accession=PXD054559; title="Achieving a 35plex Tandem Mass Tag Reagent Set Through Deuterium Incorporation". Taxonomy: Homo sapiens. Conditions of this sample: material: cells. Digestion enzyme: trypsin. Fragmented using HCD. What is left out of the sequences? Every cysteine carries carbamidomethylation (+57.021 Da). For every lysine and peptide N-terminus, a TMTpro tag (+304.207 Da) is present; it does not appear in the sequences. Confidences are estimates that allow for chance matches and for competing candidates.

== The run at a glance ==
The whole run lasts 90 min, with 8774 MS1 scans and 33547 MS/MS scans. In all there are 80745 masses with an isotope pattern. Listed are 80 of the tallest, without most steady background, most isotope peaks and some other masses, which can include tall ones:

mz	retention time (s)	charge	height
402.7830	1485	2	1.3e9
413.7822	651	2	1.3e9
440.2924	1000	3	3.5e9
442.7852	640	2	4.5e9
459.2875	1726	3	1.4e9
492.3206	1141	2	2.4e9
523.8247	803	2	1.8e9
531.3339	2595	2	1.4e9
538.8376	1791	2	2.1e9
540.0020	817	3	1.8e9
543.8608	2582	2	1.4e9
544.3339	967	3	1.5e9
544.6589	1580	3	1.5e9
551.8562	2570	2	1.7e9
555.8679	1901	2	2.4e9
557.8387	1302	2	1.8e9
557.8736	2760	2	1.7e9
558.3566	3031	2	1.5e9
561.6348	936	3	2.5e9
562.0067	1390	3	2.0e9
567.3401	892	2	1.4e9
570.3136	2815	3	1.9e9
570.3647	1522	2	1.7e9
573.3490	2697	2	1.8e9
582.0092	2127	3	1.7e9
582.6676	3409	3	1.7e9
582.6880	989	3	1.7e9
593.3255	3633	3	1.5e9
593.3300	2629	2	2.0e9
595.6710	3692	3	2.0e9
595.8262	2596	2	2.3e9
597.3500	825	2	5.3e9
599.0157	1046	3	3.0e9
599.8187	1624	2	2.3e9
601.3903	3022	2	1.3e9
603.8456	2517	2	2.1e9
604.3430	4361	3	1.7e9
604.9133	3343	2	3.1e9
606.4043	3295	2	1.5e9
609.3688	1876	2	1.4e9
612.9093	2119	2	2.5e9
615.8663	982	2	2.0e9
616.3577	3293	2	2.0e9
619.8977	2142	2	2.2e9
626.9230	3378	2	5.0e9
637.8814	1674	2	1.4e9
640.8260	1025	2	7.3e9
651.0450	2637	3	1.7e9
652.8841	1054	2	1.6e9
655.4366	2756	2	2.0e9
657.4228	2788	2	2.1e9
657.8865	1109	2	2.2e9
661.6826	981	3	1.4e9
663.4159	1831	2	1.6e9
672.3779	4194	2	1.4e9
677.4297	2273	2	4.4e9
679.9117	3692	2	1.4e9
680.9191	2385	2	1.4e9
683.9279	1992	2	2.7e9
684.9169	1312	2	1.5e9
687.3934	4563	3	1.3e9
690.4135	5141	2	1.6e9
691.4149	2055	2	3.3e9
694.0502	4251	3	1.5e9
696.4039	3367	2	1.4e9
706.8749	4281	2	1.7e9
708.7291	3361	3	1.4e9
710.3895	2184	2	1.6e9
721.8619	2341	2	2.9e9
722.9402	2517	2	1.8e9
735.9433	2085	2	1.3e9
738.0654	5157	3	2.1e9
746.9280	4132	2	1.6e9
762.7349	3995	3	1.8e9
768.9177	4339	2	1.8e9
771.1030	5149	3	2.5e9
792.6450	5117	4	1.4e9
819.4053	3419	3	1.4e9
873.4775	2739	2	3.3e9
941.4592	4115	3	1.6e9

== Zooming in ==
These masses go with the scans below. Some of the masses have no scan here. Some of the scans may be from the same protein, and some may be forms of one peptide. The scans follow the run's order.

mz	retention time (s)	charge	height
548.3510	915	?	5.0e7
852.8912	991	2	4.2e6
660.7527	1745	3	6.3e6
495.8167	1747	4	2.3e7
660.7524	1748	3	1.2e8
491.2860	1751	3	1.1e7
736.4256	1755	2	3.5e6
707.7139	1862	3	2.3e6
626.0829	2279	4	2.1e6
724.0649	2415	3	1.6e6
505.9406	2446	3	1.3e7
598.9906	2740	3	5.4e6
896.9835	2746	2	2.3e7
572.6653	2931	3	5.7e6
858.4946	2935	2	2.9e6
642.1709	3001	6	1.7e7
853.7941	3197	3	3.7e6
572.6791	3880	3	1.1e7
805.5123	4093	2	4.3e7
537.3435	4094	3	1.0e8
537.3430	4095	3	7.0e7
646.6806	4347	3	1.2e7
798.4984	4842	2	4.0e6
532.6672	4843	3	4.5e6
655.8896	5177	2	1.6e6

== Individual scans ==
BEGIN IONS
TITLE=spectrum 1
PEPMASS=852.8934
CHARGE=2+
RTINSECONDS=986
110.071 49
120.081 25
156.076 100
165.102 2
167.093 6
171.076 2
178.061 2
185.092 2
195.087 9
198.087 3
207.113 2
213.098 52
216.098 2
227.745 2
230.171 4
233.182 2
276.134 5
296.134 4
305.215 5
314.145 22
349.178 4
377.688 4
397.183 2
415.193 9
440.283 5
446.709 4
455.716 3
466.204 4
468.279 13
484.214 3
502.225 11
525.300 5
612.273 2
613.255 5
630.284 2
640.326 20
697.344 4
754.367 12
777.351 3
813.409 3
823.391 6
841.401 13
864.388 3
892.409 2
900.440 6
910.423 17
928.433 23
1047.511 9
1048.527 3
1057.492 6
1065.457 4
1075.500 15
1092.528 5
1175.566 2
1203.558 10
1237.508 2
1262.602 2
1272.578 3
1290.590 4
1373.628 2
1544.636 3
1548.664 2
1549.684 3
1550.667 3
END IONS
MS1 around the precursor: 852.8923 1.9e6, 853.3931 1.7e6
Interpreted peaks: y1 +H 156.076; y2 +G 213.098; y3 +T 314.145; y4 +T 415.193; y5 +S 502.225; y6 +Q 630.284; y7 +F 777.351; y8 +S 864.388; y11 +GGS 1065.457; y13 +GD 1237.508; b1 +Y 468.279; b2 +G 525.300; b3 +D 640.326; b4 +G 697.344; b5 +G 754.367; b6 +S 841.401; b7 +S 928.433; b8 +F 1075.500; b9 +Q 1203.558; b10 +S 1290.590; y2-H2O 195.087; y3-H2O 296.134; y4-H2O 397.183; y5-H2O 484.214; y6-H2O 612.273; y6-NH3 613.255; b6-H2O 823.391; b7-H2O 910.423; b8-H2O 1057.492; b10-H2O 1272.578; b11-H2O 1373.628; a1 440.283; a6 813.409; a7 900.440; a8 1047.511; a9 1175.566; a10 1262.602; internal-QS-H2O 198.087; internal-QS 216.098; internal-FQ 276.134; immonium H 110.071; immonium F 120.081; intact tag 305.215
Interpretation: YGDGGSSFQSTTGH
Match confidence: confident
Source protein: Heterogeneous nuclear ribonucleoprotein H2 (HNRNPH2, P55795)

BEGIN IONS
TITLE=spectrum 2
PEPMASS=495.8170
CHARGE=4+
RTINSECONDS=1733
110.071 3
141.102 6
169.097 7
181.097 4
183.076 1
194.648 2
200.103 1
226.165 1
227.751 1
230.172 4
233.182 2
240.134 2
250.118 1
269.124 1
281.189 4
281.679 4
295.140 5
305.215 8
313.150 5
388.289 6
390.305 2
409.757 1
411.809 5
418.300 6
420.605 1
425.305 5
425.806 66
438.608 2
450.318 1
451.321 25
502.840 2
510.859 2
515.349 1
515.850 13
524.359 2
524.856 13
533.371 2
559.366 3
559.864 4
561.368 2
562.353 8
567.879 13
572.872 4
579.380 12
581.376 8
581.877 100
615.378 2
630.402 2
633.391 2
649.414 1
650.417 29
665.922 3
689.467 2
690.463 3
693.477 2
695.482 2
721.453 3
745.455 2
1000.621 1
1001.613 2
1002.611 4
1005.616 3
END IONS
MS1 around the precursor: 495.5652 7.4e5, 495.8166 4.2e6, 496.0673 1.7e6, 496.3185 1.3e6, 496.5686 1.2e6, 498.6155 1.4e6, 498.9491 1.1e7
Interpreted peaks: y1 +K 451.321; y1²⁺ 226.165; y2 +Q 579.380; y3 +A 650.417; y4 +A 721.453; y5²⁺ +P 409.757; b1 +L 418.300; b2²⁺ +K 425.806; b4²⁺ +PT 524.856; b5²⁺ +N 581.877; b6²⁺ +P 630.402; b7²⁺ +A 665.922; y2-H2O 561.368; y2-NH3 562.353; y2-NH3²⁺ 281.679; y3-NH3 633.391; b4-H2O²⁺ 515.850; b5-H2O²⁺ 572.872; a1 390.305; internal-PA-CO 141.102; internal-PA 169.097; internal-AQ 200.103; internal-PAA 240.134; internal-PTN-H2O 295.140; internal-PTN 313.150; internal-KPTN 745.455; intact tag 305.215
Interpretation: LKPTNPAAQK
Match confidence: confident
Source protein: Nuclear pore complex protein Nup98-Nup96 (NUP98, P52948)

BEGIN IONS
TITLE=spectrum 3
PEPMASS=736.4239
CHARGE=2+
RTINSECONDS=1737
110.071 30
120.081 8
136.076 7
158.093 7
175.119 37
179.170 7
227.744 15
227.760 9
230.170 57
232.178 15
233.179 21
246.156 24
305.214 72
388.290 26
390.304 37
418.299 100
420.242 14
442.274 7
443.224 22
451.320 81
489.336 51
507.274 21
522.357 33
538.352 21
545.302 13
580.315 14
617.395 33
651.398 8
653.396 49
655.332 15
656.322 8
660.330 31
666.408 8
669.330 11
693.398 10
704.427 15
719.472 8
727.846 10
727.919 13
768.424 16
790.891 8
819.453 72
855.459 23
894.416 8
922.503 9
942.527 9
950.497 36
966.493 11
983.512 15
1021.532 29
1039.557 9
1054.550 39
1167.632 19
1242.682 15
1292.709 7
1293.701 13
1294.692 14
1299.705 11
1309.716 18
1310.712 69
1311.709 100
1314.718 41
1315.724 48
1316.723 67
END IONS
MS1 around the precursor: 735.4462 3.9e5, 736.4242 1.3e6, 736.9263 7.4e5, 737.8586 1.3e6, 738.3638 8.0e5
Interpreted peaks: y1 +K 451.320; y2 +A 522.357; y3 +M 653.396; y4 +D 768.424; y5 +S 855.459; y6 +Q 983.512; y7 +A 1054.550; b1 +L 418.299; b2 +A 489.336; b3 +Q 617.395; b4 +S 704.427; b5 +D 819.453; b6 +M 950.497; b7 +A 1021.532; y6-NH3 966.493; a1 390.304; a6 922.503; p-NH3²⁺ 727.919; intact tag 305.214
Interpretation: LAQSDMAK
Match confidence: confident
Source protein: Nuclear pore complex protein Nup98-Nup96 (NUP98, P52948)

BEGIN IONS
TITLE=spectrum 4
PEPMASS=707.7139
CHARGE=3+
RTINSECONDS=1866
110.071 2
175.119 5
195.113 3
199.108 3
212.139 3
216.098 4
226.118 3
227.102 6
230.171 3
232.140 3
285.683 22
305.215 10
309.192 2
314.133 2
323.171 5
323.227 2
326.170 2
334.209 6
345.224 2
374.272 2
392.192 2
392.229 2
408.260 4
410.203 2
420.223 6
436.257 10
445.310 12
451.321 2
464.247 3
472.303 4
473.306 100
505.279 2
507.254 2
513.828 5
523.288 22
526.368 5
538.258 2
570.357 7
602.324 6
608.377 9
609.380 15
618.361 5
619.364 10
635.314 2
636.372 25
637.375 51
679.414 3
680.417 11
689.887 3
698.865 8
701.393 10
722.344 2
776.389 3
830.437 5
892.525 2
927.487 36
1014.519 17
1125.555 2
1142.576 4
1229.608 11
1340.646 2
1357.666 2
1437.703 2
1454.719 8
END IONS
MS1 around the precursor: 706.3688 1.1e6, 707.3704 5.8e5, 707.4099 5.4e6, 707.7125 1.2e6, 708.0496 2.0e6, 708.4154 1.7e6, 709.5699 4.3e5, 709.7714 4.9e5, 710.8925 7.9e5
Interpreted peaks: y1 +R 175.119; y2 +G 232.140; y3 +L 345.224; y5 +EQ 602.324; y6 +V 701.393; y7 +E 830.437; y8 +P 927.487; y8²⁺ 464.247; y9 +S 1014.519; y10 +Q 1142.576; y11 +S 1229.608; y12 +Q 1357.666; y13 +P 1454.719; y14²⁺ +P 776.389; b2 +PA 473.306; b3 +P 570.357; b6 +PPQ 892.525; y10-NH3 1125.555; y12-NH3 1340.646; y13-NH3 1437.703; a1 374.272; a2 445.310; internal-PP 195.113; internal-PE-CO 199.108; internal-QS 216.098; internal-PQ 226.118; internal-PE 227.102; internal-SPE 314.133; internal-PPQ 323.171; internal-PEV 326.170; internal-PPQS 410.203; internal-PPPQ 420.223; internal-PPPQS 507.254; internal-PPQSQ 538.258; internal-PPPQSQ 635.314; intact tag 305.215
Interpretation: PAPPPQSQSPEVEQLGR
Match confidence: confident
Source protein: Nuclear pore complex protein Nup98-Nup96 (NUP98, P52948)

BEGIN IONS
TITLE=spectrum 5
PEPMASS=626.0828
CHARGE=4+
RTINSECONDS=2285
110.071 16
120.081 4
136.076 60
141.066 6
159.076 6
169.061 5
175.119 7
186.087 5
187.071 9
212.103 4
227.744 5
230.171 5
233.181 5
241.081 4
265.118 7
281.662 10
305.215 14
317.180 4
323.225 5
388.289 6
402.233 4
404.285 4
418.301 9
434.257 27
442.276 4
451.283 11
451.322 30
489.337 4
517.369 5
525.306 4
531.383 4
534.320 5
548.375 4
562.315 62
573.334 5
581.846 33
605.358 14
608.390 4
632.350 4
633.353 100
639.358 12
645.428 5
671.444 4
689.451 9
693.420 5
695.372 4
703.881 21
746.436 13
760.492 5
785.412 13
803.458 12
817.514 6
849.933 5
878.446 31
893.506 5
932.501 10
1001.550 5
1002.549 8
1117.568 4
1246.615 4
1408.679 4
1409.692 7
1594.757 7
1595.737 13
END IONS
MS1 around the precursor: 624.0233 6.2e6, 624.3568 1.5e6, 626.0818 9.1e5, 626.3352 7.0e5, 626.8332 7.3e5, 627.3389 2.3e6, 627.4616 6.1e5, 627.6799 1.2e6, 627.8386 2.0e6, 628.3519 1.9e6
Interpreted peaks: y1 +K 451.322; y3 +NQ 693.420; y5 +AE 893.506; y6²⁺ +R 525.306; y7²⁺ +L 581.846; y8²⁺ +D 639.358; y9²⁺ +E 703.881; y10²⁺ +Y 785.412; y11²⁺ +E 849.933; y12²⁺ +G 878.446; b1 +E 434.257; b2 +Q 562.315; b3 +A 633.353; b4 +I 746.436; b5 +G 803.458; b6 +E 932.501; y7-NH3²⁺ 573.334; y9-NH3²⁺ 695.372; a2 534.320; a3 605.358; internal-GE-CO 159.076; internal-GE-H2O 169.061; internal-GE 187.071; immonium Y 136.076; intact tag 305.215
Interpretation: EQAIGEYEDLRAENQK
Match confidence: confident
Source protein: Shootin-1 (SHTN1, A0MZ66)

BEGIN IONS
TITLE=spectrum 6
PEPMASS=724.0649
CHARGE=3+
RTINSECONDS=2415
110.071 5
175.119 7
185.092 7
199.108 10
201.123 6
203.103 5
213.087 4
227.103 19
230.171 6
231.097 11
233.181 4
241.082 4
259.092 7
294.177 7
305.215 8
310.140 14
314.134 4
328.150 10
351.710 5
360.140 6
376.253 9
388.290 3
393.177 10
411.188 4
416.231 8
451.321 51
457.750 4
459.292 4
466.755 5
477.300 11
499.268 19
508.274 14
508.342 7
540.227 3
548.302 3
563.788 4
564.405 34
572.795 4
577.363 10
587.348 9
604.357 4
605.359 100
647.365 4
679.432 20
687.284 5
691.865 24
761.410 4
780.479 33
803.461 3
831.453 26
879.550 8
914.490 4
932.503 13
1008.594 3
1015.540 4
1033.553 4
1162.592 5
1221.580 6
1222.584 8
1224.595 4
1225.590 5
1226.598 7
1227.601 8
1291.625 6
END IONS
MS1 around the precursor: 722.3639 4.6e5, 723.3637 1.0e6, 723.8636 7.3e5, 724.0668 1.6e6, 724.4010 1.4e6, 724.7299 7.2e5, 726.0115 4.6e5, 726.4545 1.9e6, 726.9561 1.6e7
Interpreted peaks: y1 +K 451.321; y2 +L 564.405; y3 +D 679.432; y4 +T 780.479; y5 +V 879.550; y6 +E 1008.594; b1 +A 376.253; b2 +T 477.300; b3 +Q 605.359; b5 +PE 831.453; b6 +T 932.503; b7 +T 1033.553; b8 +E 1162.592; b2-H2O 459.292; b3-H2O 587.348; b6-H2O 914.490; b7-H2O 1015.540; a3 577.363; a5 803.461; internal-TT-H2O 185.092; internal-PE-CO 199.108; internal-VT 201.123; internal-TT 203.103; internal-ET-H2O 213.087; internal-PE 227.103; internal-ET 231.097; internal-EE-H2O 241.082; internal-EE 259.092; internal-PET-H2O 310.140; internal-PET 328.150; internal-TEE 360.140; internal-PETTEE 687.284; intact tag 305.215
Interpretation: ATQPETTEEVTDLK
Match confidence: confident
Source protein: Shootin-1 (SHTN1, A0MZ66)

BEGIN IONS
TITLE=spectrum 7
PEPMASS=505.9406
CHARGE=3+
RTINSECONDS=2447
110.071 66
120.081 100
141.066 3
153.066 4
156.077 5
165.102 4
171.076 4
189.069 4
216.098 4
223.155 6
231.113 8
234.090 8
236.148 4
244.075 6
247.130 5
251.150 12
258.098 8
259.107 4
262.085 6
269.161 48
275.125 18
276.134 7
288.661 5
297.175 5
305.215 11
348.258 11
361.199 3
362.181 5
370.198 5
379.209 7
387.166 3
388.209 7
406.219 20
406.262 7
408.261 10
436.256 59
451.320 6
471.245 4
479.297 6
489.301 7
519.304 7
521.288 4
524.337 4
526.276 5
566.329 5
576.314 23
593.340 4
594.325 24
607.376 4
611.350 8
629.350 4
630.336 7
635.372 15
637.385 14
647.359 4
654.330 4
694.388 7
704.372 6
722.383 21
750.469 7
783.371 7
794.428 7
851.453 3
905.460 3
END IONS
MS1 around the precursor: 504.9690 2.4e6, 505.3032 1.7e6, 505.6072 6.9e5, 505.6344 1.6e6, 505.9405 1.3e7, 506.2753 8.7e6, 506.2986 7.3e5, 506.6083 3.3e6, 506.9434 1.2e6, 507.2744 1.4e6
Interpreted peaks: y2 +HL 269.161; y3 +H 406.219; y4 +I 519.304; y5 +Q 647.359; y6 +F 794.428; b1 +M 436.256; b3 +AS 594.325; b4 +Q 722.383; y2-H2O 251.150; y3-H2O 388.209; y5-NH3 630.336; y7-NH3 905.460; b3-H2O 576.314; b4-H2O 704.372; a1 408.261; a2 479.297; a3 566.329; a4 694.388; internal-SQ 216.098; internal-HH-CO 247.130; internal-HH 275.125; internal-QF 276.134; internal-QIH 379.209; internal-FQIH 526.276; immonium H 110.071; immonium F 120.081; intact tag 305.215
Interpretation: MASQFQIHHL
Match confidence: confident
Source protein: Nucleoporin Nup37 (NUP37, Q8NFH4)

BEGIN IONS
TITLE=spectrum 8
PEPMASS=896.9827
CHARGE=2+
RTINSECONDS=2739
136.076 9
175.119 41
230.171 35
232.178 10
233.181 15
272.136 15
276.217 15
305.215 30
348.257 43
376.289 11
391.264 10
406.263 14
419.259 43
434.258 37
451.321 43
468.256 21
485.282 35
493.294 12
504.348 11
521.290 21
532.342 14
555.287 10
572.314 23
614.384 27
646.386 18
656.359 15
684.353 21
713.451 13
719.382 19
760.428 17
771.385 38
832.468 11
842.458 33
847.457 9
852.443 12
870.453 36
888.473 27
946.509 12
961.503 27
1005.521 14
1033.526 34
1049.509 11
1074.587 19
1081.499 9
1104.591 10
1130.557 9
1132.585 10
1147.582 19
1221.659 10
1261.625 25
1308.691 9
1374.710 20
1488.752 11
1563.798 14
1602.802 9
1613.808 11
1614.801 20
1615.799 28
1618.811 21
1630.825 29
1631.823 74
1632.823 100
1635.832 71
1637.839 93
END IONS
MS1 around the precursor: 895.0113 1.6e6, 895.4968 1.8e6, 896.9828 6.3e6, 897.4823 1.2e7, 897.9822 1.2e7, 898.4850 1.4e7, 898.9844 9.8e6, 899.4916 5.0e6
Interpreted peaks: y1 +R 175.119; y4 +PVN 485.282; y5 +S 572.314; y6 +F 719.382; y7 +L 832.468; y8 +N 946.509; y10 +NS 1147.582; y11 +N 1261.625; y12 +L 1374.710; b1 +N 419.259; b2 +L 532.342; b3 +N 646.386; b4 +N 760.428; b5 +S 847.457; b6 +N 961.503; b7 +L 1074.587; b8 +F 1221.659; b9 +S 1308.691; y2-NH3 272.136; y4-NH3 468.256; y5-NH3 555.287; y10-NH3 1130.557; a1 391.264; a2 504.348; p-NH3²⁺ 888.473; intact tag 305.215
Interpretation: NLNNSNLFSPVNR
Match confidence: confident
Source protein: Nuclear pore complex protein Nup98-Nup96 (NUP98, P52948)

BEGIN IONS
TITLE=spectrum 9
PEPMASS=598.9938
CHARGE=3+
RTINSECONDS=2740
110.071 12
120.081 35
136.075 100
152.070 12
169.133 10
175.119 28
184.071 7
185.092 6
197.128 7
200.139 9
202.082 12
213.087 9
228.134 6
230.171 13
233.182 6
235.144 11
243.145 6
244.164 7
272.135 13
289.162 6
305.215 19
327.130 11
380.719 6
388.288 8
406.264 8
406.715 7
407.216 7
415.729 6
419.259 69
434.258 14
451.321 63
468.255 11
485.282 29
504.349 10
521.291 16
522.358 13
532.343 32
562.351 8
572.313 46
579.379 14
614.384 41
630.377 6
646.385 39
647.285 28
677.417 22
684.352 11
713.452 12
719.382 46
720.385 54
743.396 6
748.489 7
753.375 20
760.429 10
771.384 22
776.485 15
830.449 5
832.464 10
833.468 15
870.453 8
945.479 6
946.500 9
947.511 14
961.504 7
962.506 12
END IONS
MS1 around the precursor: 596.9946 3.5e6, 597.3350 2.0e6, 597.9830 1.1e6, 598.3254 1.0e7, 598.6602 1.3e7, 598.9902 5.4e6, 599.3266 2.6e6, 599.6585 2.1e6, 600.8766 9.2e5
Interpreted peaks: y1 +R 175.119; y2 +N 289.162; y4 +PV 485.282; y4²⁺ 243.145; y5 +S 572.313; y6 +F 719.382; y7 +L 832.464; y8 +N 946.500; b1 +N 419.259; b2 +L 532.343; b3 +N 646.385; b4 +N 760.429; b6 +SN 961.504; y2-NH3 272.135; y4-NH3 468.255; b4-NH3 743.396; a2 504.349; immonium F 120.081; intact tag 305.215; y6 isotope 720.385; y7 isotope 833.468; y8 isotope 947.511; b6 isotope 962.506
Interpretation: NLNNSNLFSPVNR selected as M+2
Match confidence: confident
Source protein: Nuclear pore complex protein Nup98-Nup96 (NUP98, P52948)

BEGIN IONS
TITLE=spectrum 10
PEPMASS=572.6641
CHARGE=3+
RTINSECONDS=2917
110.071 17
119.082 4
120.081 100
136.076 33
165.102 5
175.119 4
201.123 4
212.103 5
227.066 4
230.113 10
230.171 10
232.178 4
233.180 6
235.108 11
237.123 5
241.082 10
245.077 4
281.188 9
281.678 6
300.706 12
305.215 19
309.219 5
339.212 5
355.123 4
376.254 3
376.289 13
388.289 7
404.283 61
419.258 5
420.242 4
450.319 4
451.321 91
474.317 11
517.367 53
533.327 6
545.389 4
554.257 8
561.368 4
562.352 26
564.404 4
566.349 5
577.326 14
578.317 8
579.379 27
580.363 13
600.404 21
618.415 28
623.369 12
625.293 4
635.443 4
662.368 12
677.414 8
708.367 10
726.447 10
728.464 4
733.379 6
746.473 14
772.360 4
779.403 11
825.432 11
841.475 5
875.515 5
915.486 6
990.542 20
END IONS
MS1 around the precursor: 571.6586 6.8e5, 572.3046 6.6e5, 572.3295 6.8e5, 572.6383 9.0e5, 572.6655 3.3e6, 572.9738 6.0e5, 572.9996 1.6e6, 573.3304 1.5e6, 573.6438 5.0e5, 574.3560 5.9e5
Interpreted peaks: y1 +K 451.321; y2 +Q 579.379; y3 +F 726.447; y4 +D 841.475; b1 +V 404.283; b2 +L 517.367; b3 +T 618.415; b4 +Q 746.473; b5 +E 875.515; b6 +D 990.542; y2-H2O 561.368; y2-NH3 562.352; y2-NH3²⁺ 281.678; b3-H2O 600.404; b4-H2O 728.464; a1 376.289; internal-TQ-H2O 212.103; internal-ED-H2O 227.066; internal-TQ 230.113; internal-ED 245.077; immonium F 120.081; intact tag 305.215
Interpretation: VLTQEDFQK
Match confidence: confident
Source protein: Protein SDA1 homolog (SDAD1, Q9NVU7)

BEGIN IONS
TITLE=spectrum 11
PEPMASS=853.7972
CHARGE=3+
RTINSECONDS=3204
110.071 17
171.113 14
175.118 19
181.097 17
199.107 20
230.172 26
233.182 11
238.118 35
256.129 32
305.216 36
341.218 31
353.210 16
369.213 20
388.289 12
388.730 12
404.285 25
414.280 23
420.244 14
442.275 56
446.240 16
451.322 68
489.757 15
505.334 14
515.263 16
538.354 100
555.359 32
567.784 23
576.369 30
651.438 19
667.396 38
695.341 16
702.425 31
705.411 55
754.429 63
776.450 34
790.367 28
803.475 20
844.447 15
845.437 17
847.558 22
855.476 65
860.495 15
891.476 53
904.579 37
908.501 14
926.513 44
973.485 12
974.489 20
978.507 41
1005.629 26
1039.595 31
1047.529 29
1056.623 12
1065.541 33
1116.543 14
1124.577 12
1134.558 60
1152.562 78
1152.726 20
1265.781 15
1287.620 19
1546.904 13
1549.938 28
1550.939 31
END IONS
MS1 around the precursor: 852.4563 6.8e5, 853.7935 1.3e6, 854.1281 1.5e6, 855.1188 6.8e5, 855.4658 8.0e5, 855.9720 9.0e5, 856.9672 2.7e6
Interpreted peaks: y1 +K 451.322; y2 +S 538.354; y3 +E 667.396; y4 +S 754.429; y5 +T 855.476; y6 +A 926.513; y7 +L 1039.595; b1 +V 404.285; b2 +T 505.334; b3 +A 576.369; b4 +E 705.411; b5 +A 776.450; b6 +D 891.476; b7 +S 978.507; b8 +S 1065.541; y6-H2O 908.501; b8-H2O 1047.529; b9-H2O 1134.558; internal-GI 171.113; internal-PT-H2O 181.097; internal-PT 199.107; internal-PTG-H2O 238.118; internal-PTG 256.129; internal-PTGI 369.213; intact tag 305.216
Interpretation: VTAEADSSSPTGILATSESK
Match confidence: confident
Source protein: Shootin-1 (SHTN1, A0MZ66)

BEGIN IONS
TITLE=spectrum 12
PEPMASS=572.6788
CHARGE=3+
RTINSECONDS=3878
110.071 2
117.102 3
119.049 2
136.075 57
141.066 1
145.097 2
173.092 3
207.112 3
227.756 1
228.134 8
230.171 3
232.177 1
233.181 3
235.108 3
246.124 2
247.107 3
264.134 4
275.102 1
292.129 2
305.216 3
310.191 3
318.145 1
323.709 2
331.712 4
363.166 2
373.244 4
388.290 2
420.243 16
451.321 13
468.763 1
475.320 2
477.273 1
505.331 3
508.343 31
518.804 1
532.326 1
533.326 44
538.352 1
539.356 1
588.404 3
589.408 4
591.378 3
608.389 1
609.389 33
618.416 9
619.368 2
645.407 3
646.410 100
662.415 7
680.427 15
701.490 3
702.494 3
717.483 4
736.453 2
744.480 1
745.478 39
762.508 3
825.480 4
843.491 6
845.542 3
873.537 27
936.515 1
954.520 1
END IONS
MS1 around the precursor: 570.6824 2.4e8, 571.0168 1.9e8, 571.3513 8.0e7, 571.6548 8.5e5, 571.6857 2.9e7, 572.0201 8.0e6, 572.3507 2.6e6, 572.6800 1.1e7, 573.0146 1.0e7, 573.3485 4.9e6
Interpreted peaks: y1 +K 451.321; y2 +G 508.343; y3 +T 609.389; y4 +A 680.427; y5 +Y 843.491; b1 +D 420.243; b2 +L 533.326; b3 +L 646.410; b4 +V 745.478; b5 +Q 873.537; y3-H2O 591.378; y4-H2O 662.415; y4-H2O²⁺ 331.712; y5-H2O 825.480; y6-NH3 954.520; y6-H2O²⁺ 477.273; a2 505.331; a3 618.416; a4 717.483; a5 845.542; internal-AT-CO 145.097; internal-AT 173.092; internal-YA-CO 207.112; internal-VQ 228.134; internal-YA 235.108; internal-QY-CO 264.134; internal-QY 292.129; internal-QYA 363.166; immonium Y 136.075; intact tag 305.216
Interpretation: DLLVQYATGK
Match confidence: confident
Source protein: Protein SDA1 homolog (SDAD1, Q9NVU7)

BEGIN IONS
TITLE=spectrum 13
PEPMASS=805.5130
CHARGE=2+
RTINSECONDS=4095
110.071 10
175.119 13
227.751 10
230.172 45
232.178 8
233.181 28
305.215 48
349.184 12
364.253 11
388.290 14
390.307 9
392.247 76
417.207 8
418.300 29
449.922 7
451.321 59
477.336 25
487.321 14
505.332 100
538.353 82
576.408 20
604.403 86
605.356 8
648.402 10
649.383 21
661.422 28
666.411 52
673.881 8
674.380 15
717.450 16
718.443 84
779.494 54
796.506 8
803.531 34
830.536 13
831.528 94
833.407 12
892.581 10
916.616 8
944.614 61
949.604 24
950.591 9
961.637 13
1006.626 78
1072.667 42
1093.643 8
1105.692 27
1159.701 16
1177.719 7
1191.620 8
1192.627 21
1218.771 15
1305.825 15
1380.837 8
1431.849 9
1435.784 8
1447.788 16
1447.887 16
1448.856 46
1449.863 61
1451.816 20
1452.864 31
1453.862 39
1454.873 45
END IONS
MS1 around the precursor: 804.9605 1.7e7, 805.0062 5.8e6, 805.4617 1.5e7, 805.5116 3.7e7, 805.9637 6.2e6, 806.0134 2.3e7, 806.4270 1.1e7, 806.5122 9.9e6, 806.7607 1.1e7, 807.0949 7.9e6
Interpreted peaks: y1 +K 451.321; y2 +S 538.353; y3 +Q 666.411; y4 +L 779.494; y5 +L 892.581; y6 +G 949.604; y7 +G 1006.626; y8 +V 1105.692; y9 +L 1218.771; b1 +S 392.247; b2 +L 505.332; b3 +V 604.403; b4 +G 661.422; b5 +G 718.443; b6 +L 831.528; b7 +L 944.614; b8 +Q 1072.667; b9 +S 1159.701; y3-H2O 648.402; y3-NH3 649.383; b2-H2O 487.321; a1 364.253; a2 477.336; a3 576.408; a6 803.531; a7 916.616; p-H2O²⁺ 796.506; intact tag 305.215
Interpretation: SLVGGLLQSK
Match confidence: confident
Source protein: Nuclear pore complex protein Nup98-Nup96 (NUP98, P52948)

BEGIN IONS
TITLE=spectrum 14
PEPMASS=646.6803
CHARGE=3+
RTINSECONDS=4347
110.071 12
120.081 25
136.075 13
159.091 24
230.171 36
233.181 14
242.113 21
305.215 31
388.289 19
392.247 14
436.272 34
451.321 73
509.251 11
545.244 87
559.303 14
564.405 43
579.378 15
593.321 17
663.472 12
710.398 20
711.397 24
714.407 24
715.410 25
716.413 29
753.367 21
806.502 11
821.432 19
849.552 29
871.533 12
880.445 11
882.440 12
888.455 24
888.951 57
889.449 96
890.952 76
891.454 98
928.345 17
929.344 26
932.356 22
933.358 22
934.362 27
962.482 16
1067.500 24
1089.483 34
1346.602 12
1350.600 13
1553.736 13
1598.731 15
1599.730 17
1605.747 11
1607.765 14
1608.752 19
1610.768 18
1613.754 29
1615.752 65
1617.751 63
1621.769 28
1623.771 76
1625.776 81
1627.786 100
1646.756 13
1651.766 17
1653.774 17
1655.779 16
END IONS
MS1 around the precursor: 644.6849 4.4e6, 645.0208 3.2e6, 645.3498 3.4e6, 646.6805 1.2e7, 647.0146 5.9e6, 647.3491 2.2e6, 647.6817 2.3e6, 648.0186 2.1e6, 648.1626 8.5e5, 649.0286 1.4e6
Interpreted peaks: y1 +K 451.321; y2 +L 564.405; y3 +V 663.472; y4 +W 849.552; y6²⁺ +MD(na) 559.303; b1 +S 392.247; b3 +NS 593.321; b5 +VE 821.432; b7 +MD(na) 1089.483; immonium W 159.091; intact tag 305.215
Interpretation: SNSVEMDWVLK + a sodium ion in place of a proton (+21.982 Da) (site open)
Match confidence: possible
Source protein: Heterogeneous nuclear ribonucleoprotein H2 (HNRNPH2, P55795), if the peptide is right

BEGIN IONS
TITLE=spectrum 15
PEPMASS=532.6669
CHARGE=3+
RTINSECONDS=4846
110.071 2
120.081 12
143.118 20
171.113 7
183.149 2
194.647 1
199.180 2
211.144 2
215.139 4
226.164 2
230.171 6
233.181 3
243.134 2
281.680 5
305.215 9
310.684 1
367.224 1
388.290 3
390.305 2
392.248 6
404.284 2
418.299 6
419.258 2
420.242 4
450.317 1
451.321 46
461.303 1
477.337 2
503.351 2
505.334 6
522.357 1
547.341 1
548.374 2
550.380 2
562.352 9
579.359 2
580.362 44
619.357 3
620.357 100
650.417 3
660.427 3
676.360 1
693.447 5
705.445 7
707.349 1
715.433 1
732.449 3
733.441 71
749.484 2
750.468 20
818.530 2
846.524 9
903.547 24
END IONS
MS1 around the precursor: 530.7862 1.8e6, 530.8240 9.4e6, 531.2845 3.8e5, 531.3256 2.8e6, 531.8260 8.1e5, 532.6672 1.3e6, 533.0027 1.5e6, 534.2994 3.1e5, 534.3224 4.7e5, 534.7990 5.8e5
Interpreted peaks: y1 +K 451.321; y1²⁺ 226.164; y2 +E 580.362; y3 +L 693.447; y4 +G 750.468; b1 +S 392.248; b2 +L 505.334; b3 +D 620.357; b4 +L 733.441; b5 +L 846.524; b6 +G 903.547; y2-H2O 562.352; y2-H2O²⁺ 281.680; y4-NH3²⁺ 367.224; b4-H2O 715.433; a2 477.337; a4 705.445; a5 818.530; internal-LG-CO 143.118; internal-LG 171.113; internal-LE-CO 215.139; internal-LE 243.134; intact tag 305.215
Interpretation: SLDLLGLEK
Match confidence: confident
Source protein: Tyrosyl-DNA phosphodiesterase 2 (TDP2, O95551)

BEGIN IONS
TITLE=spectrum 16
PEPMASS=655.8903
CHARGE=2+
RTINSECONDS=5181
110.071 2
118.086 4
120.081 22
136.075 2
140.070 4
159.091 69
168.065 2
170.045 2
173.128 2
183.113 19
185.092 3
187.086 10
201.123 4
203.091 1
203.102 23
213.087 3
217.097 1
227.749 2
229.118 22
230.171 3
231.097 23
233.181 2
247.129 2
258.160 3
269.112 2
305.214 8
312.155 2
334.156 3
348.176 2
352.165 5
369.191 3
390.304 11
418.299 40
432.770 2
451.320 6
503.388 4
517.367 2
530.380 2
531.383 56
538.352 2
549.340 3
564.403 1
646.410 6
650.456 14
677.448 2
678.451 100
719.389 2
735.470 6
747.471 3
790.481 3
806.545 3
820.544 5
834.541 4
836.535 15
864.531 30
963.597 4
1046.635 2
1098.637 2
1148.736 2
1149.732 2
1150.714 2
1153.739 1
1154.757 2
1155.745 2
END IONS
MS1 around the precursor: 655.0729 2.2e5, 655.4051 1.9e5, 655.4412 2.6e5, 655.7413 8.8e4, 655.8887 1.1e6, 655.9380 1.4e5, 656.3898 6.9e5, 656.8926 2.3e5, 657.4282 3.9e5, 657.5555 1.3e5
Interpreted peaks: y1 +V 118.086; y2 +E 247.129; y3 +T 348.176; b1 +L 418.299; b2 +L 531.383; b3 +F 678.451; b4 +W 864.531; b5 +V 963.597; y2-H2O 229.118; b6-H2O 1046.635; a1 390.304; a2 503.388; a3 650.456; a4 836.535; internal-VT-CO 173.128; internal-VT-H2O 183.113; internal-VT 201.123; internal-TE-CO 203.102; internal-TE-H2O 213.087; internal-TE 231.097; internal-FW 334.156; immonium F 120.081; immonium W 159.091; intact tag 305.214
Interpretation: LLFWVTEV
Match confidence: confident
Source protein: Nucleoporin Nup37 (NUP37, Q8NFH4)

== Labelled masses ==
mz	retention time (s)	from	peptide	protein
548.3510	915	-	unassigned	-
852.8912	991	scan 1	YGDGGSSFQSTTGH	HNRNPH2
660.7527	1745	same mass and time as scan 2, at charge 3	LKPTNPAAQK	NUP98
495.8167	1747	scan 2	LKPTNPAAQK	NUP98
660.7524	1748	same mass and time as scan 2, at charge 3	LKPTNPAAQK	NUP98
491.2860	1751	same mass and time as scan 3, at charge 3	LAQSDMAK	NUP98
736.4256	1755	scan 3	LAQSDMAK	NUP98
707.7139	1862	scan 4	PAPPPQSQSPEVEQLGR	NUP98
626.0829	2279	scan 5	EQAIGEYEDLRAENQK	SHTN1
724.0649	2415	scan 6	ATQPETTEEVTDLK	SHTN1
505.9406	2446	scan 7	MASQFQIHHL	NUP37
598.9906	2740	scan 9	NLNNSNLFSPVNR selected as M+2	NUP98
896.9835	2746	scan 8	NLNNSNLFSPVNR	NUP98
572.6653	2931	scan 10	VLTQEDFQK	SDAD1
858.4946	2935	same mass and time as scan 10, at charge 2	VLTQEDFQK	SDAD1
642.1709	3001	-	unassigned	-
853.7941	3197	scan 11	VTAEADSSSPTGILATSESK	SHTN1
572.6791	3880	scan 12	DLLVQYATGK	SDAD1
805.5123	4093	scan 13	SLVGGLLQSK	NUP98
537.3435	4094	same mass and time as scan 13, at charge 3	SLVGGLLQSK	NUP98
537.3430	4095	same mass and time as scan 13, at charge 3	SLVGGLLQSK	NUP98
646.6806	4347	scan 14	SNSVEMDWVLK + a sodium ion in place of a proton (+21.982 Da) (site open) (only a guess)	HNRNPH2, if the peptide is right
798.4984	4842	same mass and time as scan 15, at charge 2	SLDLLGLEK	TDP2
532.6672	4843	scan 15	SLDLLGLEK	TDP2
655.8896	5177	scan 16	LLFWVTEV	NUP37

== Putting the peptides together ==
- Scans 2, 3, 4, 8, 9 and 13: 5 peptides of Nuclear pore complex protein Nup98-Nup96 (NUP98, P52948). These scans cover residues 533-542, 604-616, 926-942, 1043-1052 and 1742-1749 of its 1817 residues.
- Scans 5, 6 and 11: 3 peptides of Shootin-1 (SHTN1, A0MZ66). These scans cover residues 18-33, 393-406 and 486-505 of its 631 residues.
- Scans 7 and 16: 2 peptides of Nucleoporin Nup37 (NUP37, Q8NFH4). These scans cover residues 276-285 and 319-326 of its 326 residues.
- Scans 10 and 12: 2 peptides of Protein SDA1 homolog (SDAD1, Q9NVU7). These scans cover residues 245-254 and 550-558 of its 687 residues.